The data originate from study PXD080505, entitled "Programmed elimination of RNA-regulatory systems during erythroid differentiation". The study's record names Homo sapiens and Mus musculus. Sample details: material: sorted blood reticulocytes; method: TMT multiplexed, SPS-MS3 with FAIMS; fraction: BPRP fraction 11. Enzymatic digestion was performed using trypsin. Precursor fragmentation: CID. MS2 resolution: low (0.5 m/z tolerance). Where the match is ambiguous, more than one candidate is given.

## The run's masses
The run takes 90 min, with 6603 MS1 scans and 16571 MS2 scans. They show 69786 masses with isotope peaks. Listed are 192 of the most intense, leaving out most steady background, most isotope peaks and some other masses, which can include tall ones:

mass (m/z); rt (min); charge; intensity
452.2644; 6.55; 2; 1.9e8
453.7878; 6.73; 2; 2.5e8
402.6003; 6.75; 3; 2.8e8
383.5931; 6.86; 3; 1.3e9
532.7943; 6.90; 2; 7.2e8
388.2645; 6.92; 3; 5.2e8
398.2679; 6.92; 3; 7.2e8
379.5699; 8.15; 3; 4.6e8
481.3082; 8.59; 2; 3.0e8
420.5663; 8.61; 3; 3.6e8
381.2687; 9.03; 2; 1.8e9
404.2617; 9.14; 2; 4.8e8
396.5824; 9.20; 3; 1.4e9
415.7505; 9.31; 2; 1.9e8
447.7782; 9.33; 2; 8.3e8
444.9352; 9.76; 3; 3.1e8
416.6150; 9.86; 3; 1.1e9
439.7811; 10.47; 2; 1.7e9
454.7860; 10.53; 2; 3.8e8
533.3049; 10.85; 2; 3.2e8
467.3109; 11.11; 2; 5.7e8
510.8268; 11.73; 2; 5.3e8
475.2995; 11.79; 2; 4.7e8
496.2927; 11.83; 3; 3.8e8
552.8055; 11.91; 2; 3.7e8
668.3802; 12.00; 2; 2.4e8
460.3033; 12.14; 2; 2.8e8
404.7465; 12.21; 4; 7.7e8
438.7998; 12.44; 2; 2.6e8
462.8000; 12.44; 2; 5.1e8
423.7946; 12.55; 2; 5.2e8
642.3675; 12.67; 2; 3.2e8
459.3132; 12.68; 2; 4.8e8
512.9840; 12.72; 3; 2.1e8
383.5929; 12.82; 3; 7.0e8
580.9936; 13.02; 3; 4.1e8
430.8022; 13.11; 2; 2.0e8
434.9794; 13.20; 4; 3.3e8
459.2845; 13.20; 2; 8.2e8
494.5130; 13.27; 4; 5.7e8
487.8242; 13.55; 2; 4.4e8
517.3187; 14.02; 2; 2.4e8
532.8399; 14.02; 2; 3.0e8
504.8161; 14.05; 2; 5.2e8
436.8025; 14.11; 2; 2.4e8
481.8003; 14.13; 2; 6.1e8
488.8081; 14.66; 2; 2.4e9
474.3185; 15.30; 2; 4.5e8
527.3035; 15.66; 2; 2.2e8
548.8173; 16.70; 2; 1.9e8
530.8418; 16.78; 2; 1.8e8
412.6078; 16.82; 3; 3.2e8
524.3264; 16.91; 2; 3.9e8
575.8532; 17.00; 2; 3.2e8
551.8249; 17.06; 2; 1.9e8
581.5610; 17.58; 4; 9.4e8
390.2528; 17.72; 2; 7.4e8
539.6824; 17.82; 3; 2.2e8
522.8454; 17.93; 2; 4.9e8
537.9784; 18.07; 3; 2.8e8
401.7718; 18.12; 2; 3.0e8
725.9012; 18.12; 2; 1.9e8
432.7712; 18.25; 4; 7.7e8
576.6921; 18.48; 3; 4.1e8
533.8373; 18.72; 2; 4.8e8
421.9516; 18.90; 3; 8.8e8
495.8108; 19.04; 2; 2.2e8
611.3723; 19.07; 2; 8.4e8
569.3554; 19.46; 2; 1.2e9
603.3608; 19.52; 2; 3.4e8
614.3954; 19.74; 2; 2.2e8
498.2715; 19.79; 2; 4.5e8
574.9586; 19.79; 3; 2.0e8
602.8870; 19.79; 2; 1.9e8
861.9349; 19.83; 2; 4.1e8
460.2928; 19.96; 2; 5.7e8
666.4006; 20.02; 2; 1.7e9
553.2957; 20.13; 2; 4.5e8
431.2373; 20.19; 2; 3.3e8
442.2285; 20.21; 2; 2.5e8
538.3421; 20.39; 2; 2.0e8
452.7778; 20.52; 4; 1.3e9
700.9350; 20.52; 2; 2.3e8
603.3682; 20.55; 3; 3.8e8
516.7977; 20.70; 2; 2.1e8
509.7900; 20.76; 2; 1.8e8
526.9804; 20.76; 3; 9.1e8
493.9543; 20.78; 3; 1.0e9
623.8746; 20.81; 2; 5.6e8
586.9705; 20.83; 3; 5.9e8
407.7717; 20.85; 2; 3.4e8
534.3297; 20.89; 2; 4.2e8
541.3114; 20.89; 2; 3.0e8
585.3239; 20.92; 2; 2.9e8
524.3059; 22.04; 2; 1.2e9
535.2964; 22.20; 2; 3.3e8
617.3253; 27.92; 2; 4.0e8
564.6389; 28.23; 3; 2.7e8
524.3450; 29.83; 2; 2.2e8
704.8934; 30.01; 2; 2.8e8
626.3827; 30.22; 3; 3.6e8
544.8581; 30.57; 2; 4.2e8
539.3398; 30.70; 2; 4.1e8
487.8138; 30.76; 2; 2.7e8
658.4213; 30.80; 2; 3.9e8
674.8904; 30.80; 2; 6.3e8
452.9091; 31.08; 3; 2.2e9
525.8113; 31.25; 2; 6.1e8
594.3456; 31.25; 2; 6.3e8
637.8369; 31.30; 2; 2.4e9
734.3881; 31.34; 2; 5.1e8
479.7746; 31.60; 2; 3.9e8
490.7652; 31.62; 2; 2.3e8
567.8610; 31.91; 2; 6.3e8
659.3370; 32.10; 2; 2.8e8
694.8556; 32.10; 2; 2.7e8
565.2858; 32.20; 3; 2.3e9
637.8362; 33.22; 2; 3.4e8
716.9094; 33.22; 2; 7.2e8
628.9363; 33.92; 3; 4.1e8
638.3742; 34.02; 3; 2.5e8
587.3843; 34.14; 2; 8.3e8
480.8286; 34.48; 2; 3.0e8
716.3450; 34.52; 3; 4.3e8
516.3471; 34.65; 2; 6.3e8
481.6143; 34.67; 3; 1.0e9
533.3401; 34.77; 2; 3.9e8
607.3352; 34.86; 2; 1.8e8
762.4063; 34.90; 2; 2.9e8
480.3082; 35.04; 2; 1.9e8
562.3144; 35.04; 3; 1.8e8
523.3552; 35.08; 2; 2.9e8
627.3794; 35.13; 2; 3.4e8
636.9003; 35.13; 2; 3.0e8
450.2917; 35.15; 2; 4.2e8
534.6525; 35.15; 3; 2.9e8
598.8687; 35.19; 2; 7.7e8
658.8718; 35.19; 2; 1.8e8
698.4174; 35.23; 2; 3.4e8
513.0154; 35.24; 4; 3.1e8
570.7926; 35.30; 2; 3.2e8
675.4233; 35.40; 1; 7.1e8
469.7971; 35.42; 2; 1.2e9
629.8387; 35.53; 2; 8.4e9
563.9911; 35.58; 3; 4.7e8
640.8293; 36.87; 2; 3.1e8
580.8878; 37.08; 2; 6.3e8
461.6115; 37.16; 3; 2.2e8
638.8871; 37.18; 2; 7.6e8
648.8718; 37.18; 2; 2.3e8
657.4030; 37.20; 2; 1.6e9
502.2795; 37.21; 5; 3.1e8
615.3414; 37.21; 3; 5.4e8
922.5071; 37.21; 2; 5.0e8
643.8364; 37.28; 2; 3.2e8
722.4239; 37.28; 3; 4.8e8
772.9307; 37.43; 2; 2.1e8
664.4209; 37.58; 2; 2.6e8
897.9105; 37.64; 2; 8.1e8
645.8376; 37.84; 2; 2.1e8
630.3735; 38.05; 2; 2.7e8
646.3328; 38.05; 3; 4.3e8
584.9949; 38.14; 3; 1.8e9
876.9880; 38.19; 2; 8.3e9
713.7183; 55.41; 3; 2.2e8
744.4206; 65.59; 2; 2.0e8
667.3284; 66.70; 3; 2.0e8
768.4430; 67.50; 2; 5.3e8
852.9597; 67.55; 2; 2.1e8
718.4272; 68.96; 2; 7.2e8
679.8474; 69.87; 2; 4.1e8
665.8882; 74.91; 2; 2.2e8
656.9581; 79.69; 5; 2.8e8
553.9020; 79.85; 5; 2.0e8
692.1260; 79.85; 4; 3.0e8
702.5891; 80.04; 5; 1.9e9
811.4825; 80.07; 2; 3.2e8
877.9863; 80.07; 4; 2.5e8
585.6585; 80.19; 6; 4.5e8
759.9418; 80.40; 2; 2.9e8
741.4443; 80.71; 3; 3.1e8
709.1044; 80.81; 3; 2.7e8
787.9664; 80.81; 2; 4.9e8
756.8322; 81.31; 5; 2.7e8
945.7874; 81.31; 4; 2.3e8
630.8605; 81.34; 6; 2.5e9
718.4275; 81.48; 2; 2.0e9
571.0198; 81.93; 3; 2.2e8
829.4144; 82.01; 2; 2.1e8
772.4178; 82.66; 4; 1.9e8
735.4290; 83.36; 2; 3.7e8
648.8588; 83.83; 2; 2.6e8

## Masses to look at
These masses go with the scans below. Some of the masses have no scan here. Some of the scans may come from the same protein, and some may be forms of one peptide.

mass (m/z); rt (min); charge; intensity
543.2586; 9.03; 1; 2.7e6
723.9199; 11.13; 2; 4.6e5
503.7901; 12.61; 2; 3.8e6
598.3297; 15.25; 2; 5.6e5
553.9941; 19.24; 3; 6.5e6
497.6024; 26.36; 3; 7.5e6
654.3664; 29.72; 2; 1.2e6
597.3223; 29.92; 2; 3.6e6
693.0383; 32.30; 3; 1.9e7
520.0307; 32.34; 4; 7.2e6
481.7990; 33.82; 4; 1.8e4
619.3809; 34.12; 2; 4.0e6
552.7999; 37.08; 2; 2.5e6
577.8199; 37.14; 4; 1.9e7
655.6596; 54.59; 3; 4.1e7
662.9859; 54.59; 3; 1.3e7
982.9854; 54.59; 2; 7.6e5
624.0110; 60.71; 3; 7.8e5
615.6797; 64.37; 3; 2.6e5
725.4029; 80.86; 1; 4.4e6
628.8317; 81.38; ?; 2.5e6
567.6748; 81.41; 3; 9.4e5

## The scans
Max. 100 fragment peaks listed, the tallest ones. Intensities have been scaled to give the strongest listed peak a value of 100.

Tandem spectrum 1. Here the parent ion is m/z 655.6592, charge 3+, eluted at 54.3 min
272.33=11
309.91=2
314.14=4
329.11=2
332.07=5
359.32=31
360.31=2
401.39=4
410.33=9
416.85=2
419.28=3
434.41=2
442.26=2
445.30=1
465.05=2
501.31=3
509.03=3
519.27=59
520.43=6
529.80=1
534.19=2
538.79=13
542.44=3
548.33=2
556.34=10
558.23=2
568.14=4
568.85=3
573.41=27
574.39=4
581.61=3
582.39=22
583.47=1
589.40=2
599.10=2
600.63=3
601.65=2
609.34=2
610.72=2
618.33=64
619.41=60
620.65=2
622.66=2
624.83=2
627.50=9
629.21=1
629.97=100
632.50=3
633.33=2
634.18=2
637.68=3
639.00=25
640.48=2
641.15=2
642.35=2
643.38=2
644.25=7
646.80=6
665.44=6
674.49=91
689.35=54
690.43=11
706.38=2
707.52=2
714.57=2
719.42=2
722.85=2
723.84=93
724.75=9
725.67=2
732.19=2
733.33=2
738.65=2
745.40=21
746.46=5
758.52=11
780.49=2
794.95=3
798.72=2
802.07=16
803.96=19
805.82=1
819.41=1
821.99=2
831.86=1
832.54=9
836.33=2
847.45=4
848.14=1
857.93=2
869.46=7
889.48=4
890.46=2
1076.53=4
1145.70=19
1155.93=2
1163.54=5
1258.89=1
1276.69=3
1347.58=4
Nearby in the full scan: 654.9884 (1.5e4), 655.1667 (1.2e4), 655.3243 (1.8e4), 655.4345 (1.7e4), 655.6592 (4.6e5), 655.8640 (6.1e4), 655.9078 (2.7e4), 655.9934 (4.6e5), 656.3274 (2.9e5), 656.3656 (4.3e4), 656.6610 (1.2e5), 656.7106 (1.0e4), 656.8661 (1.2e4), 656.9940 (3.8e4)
Fragment matches:
* 272.33 = y2
* 359.32 = y3
* 360.31 = y3 iso1
* 519.27 = y4 or b2
* 538.79 = b7++
* 573.41 = b8-H2O++
* 582.39 = b8++
* 610.72 = y11++
* 618.33 = y5
* 629.97 = b9-H2O++
* 632.50 = b3
* 639.00 = b9++
* 665.44 = b10-H2O++
* 674.49 = b10++
* 689.35 = y6
* 690.43 = y6 iso1
* 723.84 = y13++ or b11++
* 745.40 = b4
* 746.46 = b4 iso1
* 794.95 = b12-H2O++
* 803.96 = b12++
* 832.54 = b5
* 847.45 = b13++
* 889.48 = y8
* 890.46 = y8 iso1
* 1076.53 = b7
* 1163.54 = b8
* 1276.69 = b9
* 1347.58 = b10
Assignment: [TMT6plex]-C[Carbamidomethyl]ELLSDESLAVC[Carbamidomethyl]SPR (prob. 99%)
Source protein: Acylamino-acid-releasing enzyme (Apeh, Q8R146)

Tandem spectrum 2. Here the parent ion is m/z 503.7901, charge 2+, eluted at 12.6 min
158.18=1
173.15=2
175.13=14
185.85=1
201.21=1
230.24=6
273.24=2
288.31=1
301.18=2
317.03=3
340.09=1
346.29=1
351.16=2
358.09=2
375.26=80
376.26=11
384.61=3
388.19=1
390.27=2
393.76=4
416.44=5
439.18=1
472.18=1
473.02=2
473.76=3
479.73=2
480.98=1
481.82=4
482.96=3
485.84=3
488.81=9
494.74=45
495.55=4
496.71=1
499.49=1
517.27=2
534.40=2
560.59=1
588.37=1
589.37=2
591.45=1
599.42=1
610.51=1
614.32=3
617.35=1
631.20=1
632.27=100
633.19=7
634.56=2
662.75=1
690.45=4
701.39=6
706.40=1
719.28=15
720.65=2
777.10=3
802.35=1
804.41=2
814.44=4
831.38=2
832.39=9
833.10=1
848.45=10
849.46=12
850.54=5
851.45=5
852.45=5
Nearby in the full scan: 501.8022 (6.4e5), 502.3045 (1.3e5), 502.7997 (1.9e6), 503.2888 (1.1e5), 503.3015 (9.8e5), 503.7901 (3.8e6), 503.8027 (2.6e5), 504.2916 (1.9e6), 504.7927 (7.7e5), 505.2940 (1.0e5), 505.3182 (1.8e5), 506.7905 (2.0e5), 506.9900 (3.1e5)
Fragment matches:
* 175.13 = y1
* 375.26 = y3
* 376.26 = y3 iso1
* 416.44 = b2
* 494.74 = precursor-H2O++
* 517.27 = b3
* 614.32 = b4-H2O
* 632.27 = b4
* 633.19 = b4 iso1
* 690.45 = y6
* 701.39 = b5-H2O
* 719.28 = b5
* 814.44 = b6-H2O
* 832.39 = b6
Assignment: [TMT6plex]-SVTDSIR (prob. 85%)
Source protein: Dynamin-1-like protein (Dnm1l, Q8K1M6)

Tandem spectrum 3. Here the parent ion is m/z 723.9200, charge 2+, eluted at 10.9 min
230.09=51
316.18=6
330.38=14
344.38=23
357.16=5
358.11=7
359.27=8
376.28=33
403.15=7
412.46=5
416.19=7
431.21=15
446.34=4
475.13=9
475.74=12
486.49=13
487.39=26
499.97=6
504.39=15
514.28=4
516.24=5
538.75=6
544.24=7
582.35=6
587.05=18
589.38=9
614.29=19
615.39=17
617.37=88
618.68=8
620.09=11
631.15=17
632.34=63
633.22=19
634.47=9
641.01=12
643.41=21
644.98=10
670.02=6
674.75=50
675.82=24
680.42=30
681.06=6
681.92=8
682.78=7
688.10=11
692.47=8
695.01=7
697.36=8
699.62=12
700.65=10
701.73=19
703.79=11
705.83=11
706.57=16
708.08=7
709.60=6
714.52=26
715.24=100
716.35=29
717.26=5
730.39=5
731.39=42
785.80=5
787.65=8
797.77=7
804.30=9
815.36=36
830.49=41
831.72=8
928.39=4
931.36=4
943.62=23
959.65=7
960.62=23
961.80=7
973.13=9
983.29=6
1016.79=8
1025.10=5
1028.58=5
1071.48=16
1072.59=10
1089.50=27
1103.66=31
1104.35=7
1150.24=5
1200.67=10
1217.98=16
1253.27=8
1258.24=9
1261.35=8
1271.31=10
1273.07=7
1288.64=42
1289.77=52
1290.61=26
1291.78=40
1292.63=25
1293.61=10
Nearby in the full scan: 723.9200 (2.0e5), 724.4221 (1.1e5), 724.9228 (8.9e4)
Fragment matches:
* 316.18 = a1
* 344.38 = b1
* 359.27 = y1-NH3
* 376.28 = y1
* 403.15 = a2
* 431.21 = b2
* 487.39 = y2-NH3
* 504.39 = y2
* 614.29 = y3-H2O
* 617.37 = b4
* 632.34 = y3
* 633.22 = y3 iso1
* 715.24 = precursor-H2O++
* 731.39 = y4
* 815.36 = b6
* 830.49 = y5
* 943.62 = b7
* 959.65 = y6
* 1071.48 = b8
* 1072.59 = b8 iso1
* 1103.66 = y8
Assignment: [TMT6plex]-NSGEVVQQK[TMT6plex] (prob. 99%)
Source protein: Supervillin (Svil, Q8K4L3)

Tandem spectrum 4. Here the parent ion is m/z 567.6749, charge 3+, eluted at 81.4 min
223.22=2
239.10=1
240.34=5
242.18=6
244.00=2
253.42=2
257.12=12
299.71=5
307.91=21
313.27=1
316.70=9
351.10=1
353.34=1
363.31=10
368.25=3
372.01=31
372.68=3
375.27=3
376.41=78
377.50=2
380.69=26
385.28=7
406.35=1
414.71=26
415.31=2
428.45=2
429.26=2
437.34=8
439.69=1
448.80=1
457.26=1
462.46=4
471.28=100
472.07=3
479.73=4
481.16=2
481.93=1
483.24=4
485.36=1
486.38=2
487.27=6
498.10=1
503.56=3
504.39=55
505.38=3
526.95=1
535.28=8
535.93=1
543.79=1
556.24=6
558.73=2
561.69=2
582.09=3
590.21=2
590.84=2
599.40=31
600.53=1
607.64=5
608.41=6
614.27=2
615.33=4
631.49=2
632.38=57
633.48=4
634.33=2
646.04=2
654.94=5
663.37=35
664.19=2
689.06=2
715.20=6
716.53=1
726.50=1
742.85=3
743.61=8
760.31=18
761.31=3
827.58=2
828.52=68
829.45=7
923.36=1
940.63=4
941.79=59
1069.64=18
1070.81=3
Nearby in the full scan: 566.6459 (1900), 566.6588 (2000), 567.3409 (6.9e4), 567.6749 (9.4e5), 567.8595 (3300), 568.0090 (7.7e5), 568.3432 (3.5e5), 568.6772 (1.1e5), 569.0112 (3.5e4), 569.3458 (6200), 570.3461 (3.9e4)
Fragment matches:
* 316.70 = y3++
* 376.41 = y1
* 377.50 = y1 iso1
* 380.69 = y4++
* 414.71 = b5++
* 437.34 = y5++
* 471.28 = b6++
* 504.39 = y2
* 505.38 = y2 iso1
* 599.40 = b8++
* 632.38 = y3
* 633.48 = y3 iso1
* 663.37 = b9++
* 743.61 = y4-NH3
* 760.31 = y4
* 761.31 = y4 iso1
* 828.52 = b5
* 829.45 = b5 iso1
* 941.79 = b6
* 1069.64 = b7
* 1070.81 = b7 iso1
Assignment: [TMT6plex]-AIWDLLQQQK[TMT6plex] (prob. 99%)
Source protein: ATP-binding cassette sub-family A member 17 (Abca17, E9PX95) (or a close relative)

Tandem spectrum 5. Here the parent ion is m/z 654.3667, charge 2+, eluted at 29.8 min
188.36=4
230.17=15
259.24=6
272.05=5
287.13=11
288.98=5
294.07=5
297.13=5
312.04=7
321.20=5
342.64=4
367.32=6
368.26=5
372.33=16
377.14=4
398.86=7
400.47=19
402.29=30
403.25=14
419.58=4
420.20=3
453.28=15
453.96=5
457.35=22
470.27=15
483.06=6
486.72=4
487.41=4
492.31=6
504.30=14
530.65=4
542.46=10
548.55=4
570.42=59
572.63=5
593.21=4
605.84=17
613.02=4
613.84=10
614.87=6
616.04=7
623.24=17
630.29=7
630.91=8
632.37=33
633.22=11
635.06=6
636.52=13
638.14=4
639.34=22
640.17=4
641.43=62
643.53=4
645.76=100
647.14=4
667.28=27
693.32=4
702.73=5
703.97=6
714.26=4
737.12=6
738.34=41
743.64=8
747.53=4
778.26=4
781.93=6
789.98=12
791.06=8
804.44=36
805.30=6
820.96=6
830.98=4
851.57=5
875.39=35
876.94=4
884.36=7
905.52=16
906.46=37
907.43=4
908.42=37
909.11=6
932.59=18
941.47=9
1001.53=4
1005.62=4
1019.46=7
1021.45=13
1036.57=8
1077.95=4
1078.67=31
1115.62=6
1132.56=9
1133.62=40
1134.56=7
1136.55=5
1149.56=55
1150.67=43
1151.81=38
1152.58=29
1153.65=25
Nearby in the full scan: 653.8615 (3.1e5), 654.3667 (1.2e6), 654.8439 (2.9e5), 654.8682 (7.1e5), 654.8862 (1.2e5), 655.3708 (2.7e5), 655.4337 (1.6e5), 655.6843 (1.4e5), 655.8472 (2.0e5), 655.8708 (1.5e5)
Fragment matches:
* 259.24 = a1
* 287.13 = b1
* 372.33 = a2
* 400.47 = b2
* 457.35 = b3
* 504.30 = y5
* 542.46 = a4
* 570.42 = b4
* 641.43 = b5
* 645.76 = precursor-H2O++
* 667.28 = y6
* 738.34 = y7
* 804.44 = b6
* 805.30 = b6 iso1
* 875.39 = b7
* 908.42 = y9
* 932.59 = b8
* 1001.53 = b9-H2O
* 1021.45 = y10
* 1115.62 = b10-H2O
* 1133.62 = b10
* 1134.56 = b10 iso1
Assignment: [TMT6plex]-GLGLAYAGSNR (prob. 99%)
Source protein: 26S proteasome non-ATPase regulatory subunit 2 (Psmd2, Q8VDM4)

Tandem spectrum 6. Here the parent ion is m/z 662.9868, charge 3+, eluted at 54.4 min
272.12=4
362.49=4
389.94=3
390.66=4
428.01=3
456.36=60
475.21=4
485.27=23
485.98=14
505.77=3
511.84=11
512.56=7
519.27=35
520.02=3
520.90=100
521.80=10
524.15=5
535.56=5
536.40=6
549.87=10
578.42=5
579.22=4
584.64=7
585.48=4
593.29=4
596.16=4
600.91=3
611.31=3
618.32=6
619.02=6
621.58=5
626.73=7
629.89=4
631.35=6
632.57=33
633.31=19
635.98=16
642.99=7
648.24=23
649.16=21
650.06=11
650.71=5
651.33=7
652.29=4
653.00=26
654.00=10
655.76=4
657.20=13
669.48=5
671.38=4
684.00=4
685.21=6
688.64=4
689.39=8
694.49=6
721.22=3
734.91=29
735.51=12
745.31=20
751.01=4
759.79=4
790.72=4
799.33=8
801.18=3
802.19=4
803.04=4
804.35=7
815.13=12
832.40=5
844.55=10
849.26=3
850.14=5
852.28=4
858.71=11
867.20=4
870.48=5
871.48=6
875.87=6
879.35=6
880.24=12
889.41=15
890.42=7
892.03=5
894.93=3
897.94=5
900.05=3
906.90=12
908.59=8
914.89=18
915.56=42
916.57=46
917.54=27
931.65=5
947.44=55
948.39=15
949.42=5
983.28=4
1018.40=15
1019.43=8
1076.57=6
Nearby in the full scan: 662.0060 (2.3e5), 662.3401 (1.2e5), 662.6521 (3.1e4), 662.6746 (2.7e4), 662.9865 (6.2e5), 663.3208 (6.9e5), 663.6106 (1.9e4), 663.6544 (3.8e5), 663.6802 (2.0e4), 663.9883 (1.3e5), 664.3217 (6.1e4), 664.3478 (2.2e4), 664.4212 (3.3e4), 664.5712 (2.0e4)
Relative to scan 1, this peptide measures about 21.98 Da heavier. Shared peaks include scan 1's b4, b5, y2, y5, y6 and y8. Moved by the same mass, divided by the ion's charge: scan 1's b7++ to 549.87, b12++ to 815.13, b13++ to 858.71.
Fragment matches:
* 272.12 = y2
* 511.84 = y9-H2O++
* 519.27 = y4 or b2
* 520.90 = y9++
* 549.87 = b7++
* 618.32 = y5
* 657.20 = precursor-H2O+++
* 689.39 = y6
* 734.91 = y13++ or b11++
* 745.31 = b4
* 799.33 = y14++
* 815.13 = b12++
* 832.40 = b5
* 858.71 = b13++
* 889.41 = y8
* 890.42 = y8 iso1
* 906.90 = b14++
* 947.44 = b6
* 948.39 = b6 iso1
Assignment: [TMT6plex]-C[Carbamidomethyl]ELLSDESLAVC[Carbamidomethyl]SPR with a sodium ion in place of a proton (+21.982 Da); the site is not settled (prob. 90%)
Source protein: Acylamino-acid-releasing enzyme (Apeh, Q8R146)

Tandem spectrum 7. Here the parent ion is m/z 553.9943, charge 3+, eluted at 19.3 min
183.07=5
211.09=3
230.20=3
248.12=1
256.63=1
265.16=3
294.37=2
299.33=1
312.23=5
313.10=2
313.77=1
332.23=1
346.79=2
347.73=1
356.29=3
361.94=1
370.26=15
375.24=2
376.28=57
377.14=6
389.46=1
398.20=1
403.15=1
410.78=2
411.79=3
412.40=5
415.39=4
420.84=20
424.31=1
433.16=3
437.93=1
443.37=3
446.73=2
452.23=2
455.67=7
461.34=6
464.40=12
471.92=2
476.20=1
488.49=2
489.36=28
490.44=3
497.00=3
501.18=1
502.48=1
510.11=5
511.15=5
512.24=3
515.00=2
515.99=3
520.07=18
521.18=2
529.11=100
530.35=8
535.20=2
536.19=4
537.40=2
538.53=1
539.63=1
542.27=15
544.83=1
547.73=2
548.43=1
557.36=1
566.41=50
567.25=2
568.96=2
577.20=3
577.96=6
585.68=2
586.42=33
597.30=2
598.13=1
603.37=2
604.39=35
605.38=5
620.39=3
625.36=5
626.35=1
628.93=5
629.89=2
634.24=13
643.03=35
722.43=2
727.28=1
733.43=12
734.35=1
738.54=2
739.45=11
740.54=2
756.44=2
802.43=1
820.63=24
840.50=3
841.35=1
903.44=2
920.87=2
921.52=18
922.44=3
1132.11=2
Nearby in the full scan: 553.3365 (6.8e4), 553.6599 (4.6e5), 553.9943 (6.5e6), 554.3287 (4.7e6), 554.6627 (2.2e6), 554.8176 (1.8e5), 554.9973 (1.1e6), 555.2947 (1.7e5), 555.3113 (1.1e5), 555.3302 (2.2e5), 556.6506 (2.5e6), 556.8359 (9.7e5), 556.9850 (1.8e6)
Fragment matches:
* 265.16 = b3++
* 370.26 = b5++
* 376.28 = y1
* 377.14 = y1 iso1
* 410.78 = y5++
* 411.79 = b6-H2O++
* 420.84 = b6++
* 461.34 = y6++
* 464.40 = b7++
* 489.36 = y2
* 490.44 = y2 iso1
* 520.07 = b8-H2O++
* 529.11 = b8++
* 566.41 = y8++
* 586.42 = b9++
* 604.39 = y3
* 605.38 = y3 iso1
* 634.24 = b10-H2O++ or b10-NH3++
* 643.03 = b10++
* 733.43 = y4
* 734.35 = y4 iso1
* 739.45 = b5
* 740.54 = b5 iso1
* 820.63 = y5
* 840.50 = b6
* 841.35 = b6 iso1
* 921.52 = y6
* 922.44 = y6 iso1
Assignment: NGK[TMT6plex]PITSEDIK[TMT6plex] (prob. 99%)
Source protein: ATP-dependent 6-phosphofructokinase, muscle type (Pfkm, P47857)

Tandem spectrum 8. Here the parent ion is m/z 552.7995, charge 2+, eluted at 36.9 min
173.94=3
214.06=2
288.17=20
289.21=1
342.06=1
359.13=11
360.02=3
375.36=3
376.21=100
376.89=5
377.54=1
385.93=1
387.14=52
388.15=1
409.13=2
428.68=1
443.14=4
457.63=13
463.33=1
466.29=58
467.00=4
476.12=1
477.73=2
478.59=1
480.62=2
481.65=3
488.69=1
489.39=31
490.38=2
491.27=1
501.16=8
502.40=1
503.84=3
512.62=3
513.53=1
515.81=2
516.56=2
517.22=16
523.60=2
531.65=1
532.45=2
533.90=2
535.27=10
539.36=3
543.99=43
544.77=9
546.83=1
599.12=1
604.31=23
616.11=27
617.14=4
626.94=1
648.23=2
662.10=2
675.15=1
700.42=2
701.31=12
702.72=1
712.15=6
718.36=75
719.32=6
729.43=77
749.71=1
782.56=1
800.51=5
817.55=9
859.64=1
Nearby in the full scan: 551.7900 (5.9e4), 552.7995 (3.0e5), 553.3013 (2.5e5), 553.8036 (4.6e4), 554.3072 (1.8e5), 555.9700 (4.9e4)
Fragment matches:
* 173.94 = b1
* 288.17 = b2
* 359.13 = a3
* 376.21 = y1
* 387.14 = b3
* 388.15 = b3 iso1
* 466.29 = y6++
* 489.39 = y2
* 490.38 = y2 iso1
* 501.16 = b4
* 543.99 = precursor-H2O++
* 604.31 = y3
* 616.11 = b5
* 617.14 = b5 iso1
* 700.42 = y4-H2O
* 701.31 = y4-NH3 or a6
* 712.15 = b6-NH3
* 718.36 = y4
* 719.32 = y4 iso1
* 729.43 = b6
* 800.51 = y5-NH3
* 817.55 = y5
Assignment: [Acetyl]-MNVNDLK[TMT6plex] (prob. 99%)
Source protein: UDP-N-acetylhexosamine pyrophosphorylase (Uap1, Q91YN5)

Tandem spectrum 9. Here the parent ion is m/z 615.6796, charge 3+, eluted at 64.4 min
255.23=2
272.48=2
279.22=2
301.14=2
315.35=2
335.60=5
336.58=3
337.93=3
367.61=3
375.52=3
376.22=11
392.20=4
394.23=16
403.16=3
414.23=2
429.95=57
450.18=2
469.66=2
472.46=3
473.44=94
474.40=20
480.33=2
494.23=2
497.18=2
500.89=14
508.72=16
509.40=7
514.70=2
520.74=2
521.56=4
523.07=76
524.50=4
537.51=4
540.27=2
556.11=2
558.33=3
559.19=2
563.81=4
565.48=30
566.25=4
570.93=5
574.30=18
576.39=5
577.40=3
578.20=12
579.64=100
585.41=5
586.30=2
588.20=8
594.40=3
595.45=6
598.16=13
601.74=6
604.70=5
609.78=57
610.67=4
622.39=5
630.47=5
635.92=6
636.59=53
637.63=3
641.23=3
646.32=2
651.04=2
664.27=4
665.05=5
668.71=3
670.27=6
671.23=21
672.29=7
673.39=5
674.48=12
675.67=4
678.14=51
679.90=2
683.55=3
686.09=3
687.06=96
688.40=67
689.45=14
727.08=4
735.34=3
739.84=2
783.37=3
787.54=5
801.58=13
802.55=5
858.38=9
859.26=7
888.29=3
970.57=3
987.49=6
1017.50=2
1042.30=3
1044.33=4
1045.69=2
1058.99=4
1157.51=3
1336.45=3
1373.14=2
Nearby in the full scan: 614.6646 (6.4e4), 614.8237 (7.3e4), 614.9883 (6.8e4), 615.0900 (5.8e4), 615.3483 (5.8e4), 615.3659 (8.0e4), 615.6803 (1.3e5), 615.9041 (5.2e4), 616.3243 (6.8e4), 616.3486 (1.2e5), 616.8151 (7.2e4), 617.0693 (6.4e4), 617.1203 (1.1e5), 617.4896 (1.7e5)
Fragment matches:
* 376.22 = y1
* 394.23 = b4++
* 429.95 = b5++
* 473.44 = y2
* 474.40 = y2 iso1
* 494.23 = y6++
* 523.07 = b6++
* 574.30 = y3
* 579.64 = b7++
* 609.78 = precursor-H2O+++
* 636.59 = b8++
* 671.23 = y4-NH3
* 672.29 = y4-NH3 iso1
* 674.48 = b3
* 675.67 = b3 iso1
* 687.06 = b9++
* 688.40 = y4
* 689.45 = y4 iso1
* 787.54 = b4
* 801.58 = y5
* 802.55 = y5 iso1
* 858.38 = b5
* 987.49 = y6
* 1157.51 = b7
Assignment: [TMT6plex]-FC[Carbamidomethyl]HLAWINTPK[TMT6plex] (prob. 99%)
Source protein: Peroxiredoxin-1 (Prdx1, P35700)

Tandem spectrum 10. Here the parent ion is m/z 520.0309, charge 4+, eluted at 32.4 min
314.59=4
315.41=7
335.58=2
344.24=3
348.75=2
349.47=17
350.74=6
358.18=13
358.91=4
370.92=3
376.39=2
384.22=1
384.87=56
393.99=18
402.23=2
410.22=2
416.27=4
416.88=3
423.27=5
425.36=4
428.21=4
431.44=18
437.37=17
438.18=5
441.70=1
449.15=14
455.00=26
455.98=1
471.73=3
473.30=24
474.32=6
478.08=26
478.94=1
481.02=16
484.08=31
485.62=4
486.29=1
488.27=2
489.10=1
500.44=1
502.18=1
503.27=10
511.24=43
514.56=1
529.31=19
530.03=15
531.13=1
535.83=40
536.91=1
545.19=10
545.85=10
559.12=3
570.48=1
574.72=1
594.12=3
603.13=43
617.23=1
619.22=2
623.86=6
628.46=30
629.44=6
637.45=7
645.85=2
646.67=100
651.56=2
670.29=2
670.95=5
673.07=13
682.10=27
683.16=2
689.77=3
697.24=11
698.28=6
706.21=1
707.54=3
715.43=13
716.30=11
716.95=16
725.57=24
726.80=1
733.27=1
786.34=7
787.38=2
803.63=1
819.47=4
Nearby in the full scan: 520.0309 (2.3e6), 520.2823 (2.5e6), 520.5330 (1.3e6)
Fragment matches:
* 431.44 = y9+++
* 437.37 = b7++
* 455.00 = y10+++
* 473.30 = y2
* 474.32 = y2 iso1
* 481.02 = y6++
* 484.08 = y11+++
* 511.24 = b3-H2O or y12-H2O+++
* 529.31 = b3
* 545.19 = y7++
* 603.13 = y8++
* 628.46 = b4
* 646.67 = y9++
* 682.10 = y10++
* 715.43 = b5
* 725.57 = y11++
* 786.34 = b6
* 787.38 = b6 iso1
Assignment: [TMT6plex]-ALDVSASDEEMARPK[TMT6plex] (prob. 99%)
Source protein: Acylamino-acid-releasing enzyme (Apeh, Q8R146)

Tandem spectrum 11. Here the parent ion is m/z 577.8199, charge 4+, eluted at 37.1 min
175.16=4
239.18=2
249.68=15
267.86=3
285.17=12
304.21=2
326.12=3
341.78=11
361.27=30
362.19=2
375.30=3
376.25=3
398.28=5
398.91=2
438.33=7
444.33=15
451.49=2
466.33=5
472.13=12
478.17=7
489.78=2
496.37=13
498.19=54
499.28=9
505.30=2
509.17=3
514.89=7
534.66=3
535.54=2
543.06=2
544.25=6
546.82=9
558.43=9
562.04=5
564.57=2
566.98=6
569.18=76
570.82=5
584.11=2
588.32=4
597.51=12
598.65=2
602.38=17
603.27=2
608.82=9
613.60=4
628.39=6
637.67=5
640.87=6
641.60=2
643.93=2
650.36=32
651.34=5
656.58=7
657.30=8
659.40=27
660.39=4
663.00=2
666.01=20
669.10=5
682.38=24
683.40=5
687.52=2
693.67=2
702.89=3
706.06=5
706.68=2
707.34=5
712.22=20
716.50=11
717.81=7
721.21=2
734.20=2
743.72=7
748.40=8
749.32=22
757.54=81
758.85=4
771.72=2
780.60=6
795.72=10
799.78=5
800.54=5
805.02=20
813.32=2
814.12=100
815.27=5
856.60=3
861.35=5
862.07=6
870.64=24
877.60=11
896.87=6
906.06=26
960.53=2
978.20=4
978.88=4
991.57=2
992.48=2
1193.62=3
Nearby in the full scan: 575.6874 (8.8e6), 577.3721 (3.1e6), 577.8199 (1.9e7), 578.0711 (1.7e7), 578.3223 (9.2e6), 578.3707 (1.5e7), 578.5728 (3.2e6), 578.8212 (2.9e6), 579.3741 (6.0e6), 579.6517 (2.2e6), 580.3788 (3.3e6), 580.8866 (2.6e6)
Fragment matches:
* 175.16 = y1
* 249.68 = y4++
* 285.17 = y5++
* 304.21 = y2
* 341.78 = y6++
* 361.27 = y3
* 362.19 = y3 iso1
* 444.33 = b2
* 496.37 = y9++
* 498.19 = y4
* 499.28 = y4 iso1
* 546.82 = y10++
* 558.43 = b8++
* 569.18 = y5
* 597.51 = y11++
* 602.38 = b4
* 603.27 = b4 iso1
* 608.82 = b9++
* 650.36 = b16+++ or b10-H2O++
* 659.40 = b10++
* 666.01 = y12++
* 682.38 = y6
* 683.40 = y6 iso1
* 712.22 = b18+++
* 716.50 = y13++
* 748.40 = b12-H2O++
* 749.32 = b5
* 757.54 = b12++
* 780.60 = y14++
* 805.02 = b13-H2O++
* 814.12 = b13++
* 870.64 = b14++
* 877.60 = b6
* 906.06 = b15++
* 960.53 = b7-H2O
* 991.57 = y9
* 1193.62 = y11
Assignment: [TMT6plex]-TITGFQTHTTPVLLAHGER (prob. 99%)
Source protein: 26S proteasome non-ATPase regulatory subunit 2 (Psmd2, Q8VDM4)

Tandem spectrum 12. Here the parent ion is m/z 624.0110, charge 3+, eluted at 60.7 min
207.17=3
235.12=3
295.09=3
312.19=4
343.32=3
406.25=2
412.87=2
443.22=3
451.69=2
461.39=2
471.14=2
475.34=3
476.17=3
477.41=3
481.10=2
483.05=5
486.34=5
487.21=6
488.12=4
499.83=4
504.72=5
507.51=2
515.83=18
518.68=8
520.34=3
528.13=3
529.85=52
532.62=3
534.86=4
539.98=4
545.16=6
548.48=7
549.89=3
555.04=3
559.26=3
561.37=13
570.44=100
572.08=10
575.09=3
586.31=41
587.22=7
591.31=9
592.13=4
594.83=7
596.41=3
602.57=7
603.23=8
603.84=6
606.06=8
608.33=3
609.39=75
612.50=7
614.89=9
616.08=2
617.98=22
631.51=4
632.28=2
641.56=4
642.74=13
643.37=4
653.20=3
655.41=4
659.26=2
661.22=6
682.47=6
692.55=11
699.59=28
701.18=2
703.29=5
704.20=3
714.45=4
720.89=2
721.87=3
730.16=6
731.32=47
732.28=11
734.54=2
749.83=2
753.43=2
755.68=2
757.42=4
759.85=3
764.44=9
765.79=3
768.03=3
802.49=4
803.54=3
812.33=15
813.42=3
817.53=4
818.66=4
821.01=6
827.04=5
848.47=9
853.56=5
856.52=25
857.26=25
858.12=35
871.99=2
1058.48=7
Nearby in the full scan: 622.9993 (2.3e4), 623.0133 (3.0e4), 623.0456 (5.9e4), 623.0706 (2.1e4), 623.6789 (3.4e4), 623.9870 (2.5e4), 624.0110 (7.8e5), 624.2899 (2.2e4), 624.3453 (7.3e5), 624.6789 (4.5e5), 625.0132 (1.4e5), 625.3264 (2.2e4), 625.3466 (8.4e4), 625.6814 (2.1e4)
Fragment matches: -
Assignment: none found

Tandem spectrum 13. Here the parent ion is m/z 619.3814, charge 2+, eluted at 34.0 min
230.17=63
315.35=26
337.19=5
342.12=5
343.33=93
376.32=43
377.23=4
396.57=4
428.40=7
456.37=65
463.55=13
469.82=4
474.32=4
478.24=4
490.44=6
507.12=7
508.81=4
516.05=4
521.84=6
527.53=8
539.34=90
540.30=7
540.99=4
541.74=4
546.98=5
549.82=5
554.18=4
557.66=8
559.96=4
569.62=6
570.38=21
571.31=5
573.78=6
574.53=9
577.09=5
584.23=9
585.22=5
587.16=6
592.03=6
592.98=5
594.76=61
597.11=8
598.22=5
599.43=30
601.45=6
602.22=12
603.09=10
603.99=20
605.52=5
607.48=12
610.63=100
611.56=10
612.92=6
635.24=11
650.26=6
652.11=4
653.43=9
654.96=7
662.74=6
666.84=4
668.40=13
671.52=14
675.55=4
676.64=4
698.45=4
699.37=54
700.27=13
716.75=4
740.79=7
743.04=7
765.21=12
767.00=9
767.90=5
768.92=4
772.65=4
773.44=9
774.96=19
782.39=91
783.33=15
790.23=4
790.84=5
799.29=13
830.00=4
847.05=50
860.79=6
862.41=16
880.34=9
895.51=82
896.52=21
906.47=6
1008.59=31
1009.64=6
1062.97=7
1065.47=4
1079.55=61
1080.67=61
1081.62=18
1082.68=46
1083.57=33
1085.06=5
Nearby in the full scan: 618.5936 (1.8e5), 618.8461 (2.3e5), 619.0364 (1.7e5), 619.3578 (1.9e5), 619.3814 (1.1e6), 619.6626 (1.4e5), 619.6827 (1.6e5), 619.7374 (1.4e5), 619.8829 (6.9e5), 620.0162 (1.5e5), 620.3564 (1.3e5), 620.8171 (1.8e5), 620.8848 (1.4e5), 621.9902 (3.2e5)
Fragment matches:
* 315.35 = a1
* 343.33 = b1
* 376.32 = y1
* 377.23 = y1 iso1
* 428.40 = a2
* 456.37 = b2
* 539.34 = y2
* 540.30 = y2 iso1
* 610.63 = precursor-H2O++
* 699.37 = b5
* 700.27 = b5 iso1
* 782.39 = y5
* 783.33 = y5 iso1
* 862.41 = b6
* 895.51 = y6
* 896.52 = y6 iso1
Assignment: [TMT6plex]-LLGEGYK[TMT6plex] (prob. 60%)

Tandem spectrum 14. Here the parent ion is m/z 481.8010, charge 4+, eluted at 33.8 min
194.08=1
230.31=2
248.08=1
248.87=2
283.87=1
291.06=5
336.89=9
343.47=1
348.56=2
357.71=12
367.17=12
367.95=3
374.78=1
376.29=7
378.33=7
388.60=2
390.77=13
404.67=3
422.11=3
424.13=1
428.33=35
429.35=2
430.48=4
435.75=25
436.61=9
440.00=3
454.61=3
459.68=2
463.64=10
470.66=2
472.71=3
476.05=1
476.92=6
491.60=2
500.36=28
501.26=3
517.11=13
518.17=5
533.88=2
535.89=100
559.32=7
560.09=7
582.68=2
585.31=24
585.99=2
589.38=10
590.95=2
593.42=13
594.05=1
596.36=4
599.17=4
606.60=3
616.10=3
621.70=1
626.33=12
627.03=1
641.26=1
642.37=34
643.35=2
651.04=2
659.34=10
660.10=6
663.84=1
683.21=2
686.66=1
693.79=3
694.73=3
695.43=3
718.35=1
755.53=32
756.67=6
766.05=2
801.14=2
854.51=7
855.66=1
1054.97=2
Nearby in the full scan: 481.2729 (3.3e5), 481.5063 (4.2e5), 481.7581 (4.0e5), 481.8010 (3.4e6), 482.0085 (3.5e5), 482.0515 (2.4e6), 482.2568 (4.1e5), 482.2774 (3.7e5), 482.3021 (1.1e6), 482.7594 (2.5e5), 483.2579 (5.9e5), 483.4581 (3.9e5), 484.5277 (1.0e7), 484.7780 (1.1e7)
Fragment matches:
* 357.71 = y5+++
* 367.17 = y2++
* 376.29 = y1
* 378.33 = b5++
* 390.77 = y6+++
* 430.48 = b2
* 435.75 = y3++
* 463.64 = b7++
* 500.36 = y4++
* 517.11 = b10+++
* 535.89 = y5++
* 585.31 = y6++
* 596.36 = b9++
* 642.37 = b4
* 643.35 = b4 iso1
* 755.53 = b5
* 756.67 = b5 iso1
* 854.51 = b6
* 855.66 = b6 iso1
Assignment: [TMT6plex]-LSPDIVAEHK[TMT6plex]K[TMT6plex] (prob. 99%)
Source protein: NAD(P)H dehydrogenase [quinone] 1 (Nqo1, Q64669)

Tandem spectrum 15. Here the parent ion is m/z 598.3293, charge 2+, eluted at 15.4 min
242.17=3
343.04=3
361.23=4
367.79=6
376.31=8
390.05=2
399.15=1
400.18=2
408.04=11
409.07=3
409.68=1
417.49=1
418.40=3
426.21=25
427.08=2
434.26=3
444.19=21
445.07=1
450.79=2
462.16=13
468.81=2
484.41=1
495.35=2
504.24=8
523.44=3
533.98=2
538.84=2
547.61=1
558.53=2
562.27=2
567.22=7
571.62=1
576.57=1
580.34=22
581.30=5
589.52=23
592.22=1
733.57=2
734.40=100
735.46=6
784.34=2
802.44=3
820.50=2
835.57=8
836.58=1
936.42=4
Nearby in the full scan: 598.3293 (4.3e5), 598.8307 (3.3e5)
Fragment matches:
* 242.17 = b3-H2O
* 361.23 = b4
* 367.79 = y4++
* 376.31 = y1
* 418.40 = y5++
* 434.26 = a5
* 444.19 = b5-H2O
* 445.07 = b5-H2O iso1
* 462.16 = b5
* 495.35 = y7-H2O++
* 504.24 = y7++
* 523.44 = y2
* 589.52 = precursor-H2O++
* 734.40 = y4
* 735.46 = y4 iso1
* 802.44 = b8-H2O
* 820.50 = b8
* 835.57 = y5
* 836.58 = y5 iso1
* 936.42 = y6
Assignment: TSATTPNFK[TMT6plex] (prob. 99%)
Source protein: Nucleolar and spindle-associated protein 1 (Nusap1, Q9ERH4)

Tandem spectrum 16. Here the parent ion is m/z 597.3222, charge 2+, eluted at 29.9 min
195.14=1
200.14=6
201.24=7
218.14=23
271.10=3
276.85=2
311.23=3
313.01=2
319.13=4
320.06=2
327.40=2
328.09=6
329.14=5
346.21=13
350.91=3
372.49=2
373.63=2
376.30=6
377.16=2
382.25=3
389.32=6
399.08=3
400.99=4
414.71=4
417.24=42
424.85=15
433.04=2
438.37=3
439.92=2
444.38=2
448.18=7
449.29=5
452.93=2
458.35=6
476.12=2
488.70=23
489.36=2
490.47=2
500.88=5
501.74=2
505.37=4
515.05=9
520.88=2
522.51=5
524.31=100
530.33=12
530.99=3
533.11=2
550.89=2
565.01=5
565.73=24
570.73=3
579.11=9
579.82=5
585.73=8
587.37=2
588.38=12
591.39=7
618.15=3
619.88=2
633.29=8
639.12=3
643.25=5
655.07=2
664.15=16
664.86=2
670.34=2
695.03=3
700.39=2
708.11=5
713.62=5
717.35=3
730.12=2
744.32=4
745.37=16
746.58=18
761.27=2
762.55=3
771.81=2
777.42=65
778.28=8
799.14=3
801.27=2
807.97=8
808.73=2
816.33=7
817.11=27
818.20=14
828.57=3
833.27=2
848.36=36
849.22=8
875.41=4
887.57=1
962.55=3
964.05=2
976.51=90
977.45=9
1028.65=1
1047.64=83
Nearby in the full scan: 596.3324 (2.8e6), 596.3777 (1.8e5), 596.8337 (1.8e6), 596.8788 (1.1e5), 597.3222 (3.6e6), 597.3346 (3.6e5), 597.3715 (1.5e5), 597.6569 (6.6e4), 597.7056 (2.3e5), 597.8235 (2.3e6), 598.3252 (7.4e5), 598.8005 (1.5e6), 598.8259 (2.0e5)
Fragment matches:
* 200.14 = y2-H2O
* 218.14 = y2
* 346.21 = y3
* 417.24 = y4
* 530.33 = y5
* 588.38 = precursor-H2O++
* 744.32 = y7
* 777.42 = b5
* 778.28 = b5 iso1
* 848.36 = b6
* 849.22 = b6 iso1
* 976.51 = b7
* 977.45 = b7 iso1
* 1047.64 = b8
Assignment: [TMT6plex]-GYDVIAQAQ (prob. 99%)
Source protein: Eukaryotic initiation factor 4A-I (Eif4a1, P60843) (or a close relative)

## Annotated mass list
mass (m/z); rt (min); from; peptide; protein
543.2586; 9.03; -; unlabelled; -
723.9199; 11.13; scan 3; [TMT6plex]-NSGEVVQQK[TMT6plex]; Svil
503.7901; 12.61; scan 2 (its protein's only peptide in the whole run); [TMT6plex]-SVTDSIR; Dnm1l (rests on one peptide)
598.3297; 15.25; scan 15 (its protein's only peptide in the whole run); TSATTPNFK[TMT6plex]; Nusap1 (rests on one peptide)
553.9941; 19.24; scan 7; NGK[TMT6plex]PITSEDIK[TMT6plex]; Pfkm
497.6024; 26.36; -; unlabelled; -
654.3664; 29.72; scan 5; [TMT6plex]-GLGLAYAGSNR; Psmd2
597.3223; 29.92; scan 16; [TMT6plex]-GYDVIAQAQ; Eif4a1 (or a close relative)
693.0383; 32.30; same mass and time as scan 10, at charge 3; [TMT6plex]-ALDVSASDEEMARPK[TMT6plex]; Apeh
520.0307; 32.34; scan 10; [TMT6plex]-ALDVSASDEEMARPK[TMT6plex]; Apeh
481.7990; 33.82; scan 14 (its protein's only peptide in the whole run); [TMT6plex]-LSPDIVAEHK[TMT6plex]K[TMT6plex]; Nqo1 (rests on one peptide)
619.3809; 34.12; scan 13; [TMT6plex]-LLGEGYK[TMT6plex] (uncertain); -
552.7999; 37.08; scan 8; [Acetyl]-MNVNDLK[TMT6plex]; Uap1
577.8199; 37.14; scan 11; [TMT6plex]-TITGFQTHTTPVLLAHGER; Psmd2
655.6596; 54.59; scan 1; [TMT6plex]-C[Carbamidomethyl]ELLSDESLAVC[Carbamidomethyl]SPR; Apeh
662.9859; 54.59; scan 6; [TMT6plex]-C[Carbamidomethyl]ELLSDESLAVC[Carbamidomethyl]SPR, carrying a sodium ion in place of a proton (+21.982 Da) at an undetermined site; Apeh
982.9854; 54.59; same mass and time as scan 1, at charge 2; [TMT6plex]-C[Carbamidomethyl]ELLSDESLAVC[Carbamidomethyl]SPR; Apeh
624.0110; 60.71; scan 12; unlabelled; -
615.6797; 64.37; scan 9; [TMT6plex]-FC[Carbamidomethyl]HLAWINTPK[TMT6plex]; Prdx1
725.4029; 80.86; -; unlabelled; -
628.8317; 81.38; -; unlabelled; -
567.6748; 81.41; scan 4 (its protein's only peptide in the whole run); [TMT6plex]-AIWDLLQQQK[TMT6plex]; Abca17 (or a close relative) (rests on one peptide)

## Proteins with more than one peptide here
- Scans 1, 6 and 10: 2 peptides of Acylamino-acid-releasing enzyme (Apeh, Q8R146). These scans cover residues 181-195 and 292-306 of its 732 residues.
- Scans 5 and 11: 2 peptides of 26S proteasome non-ATPase regulatory subunit 2 (Psmd2, Q8VDM4). These scans cover residues 484-494 and 861-879 of its 908 residues.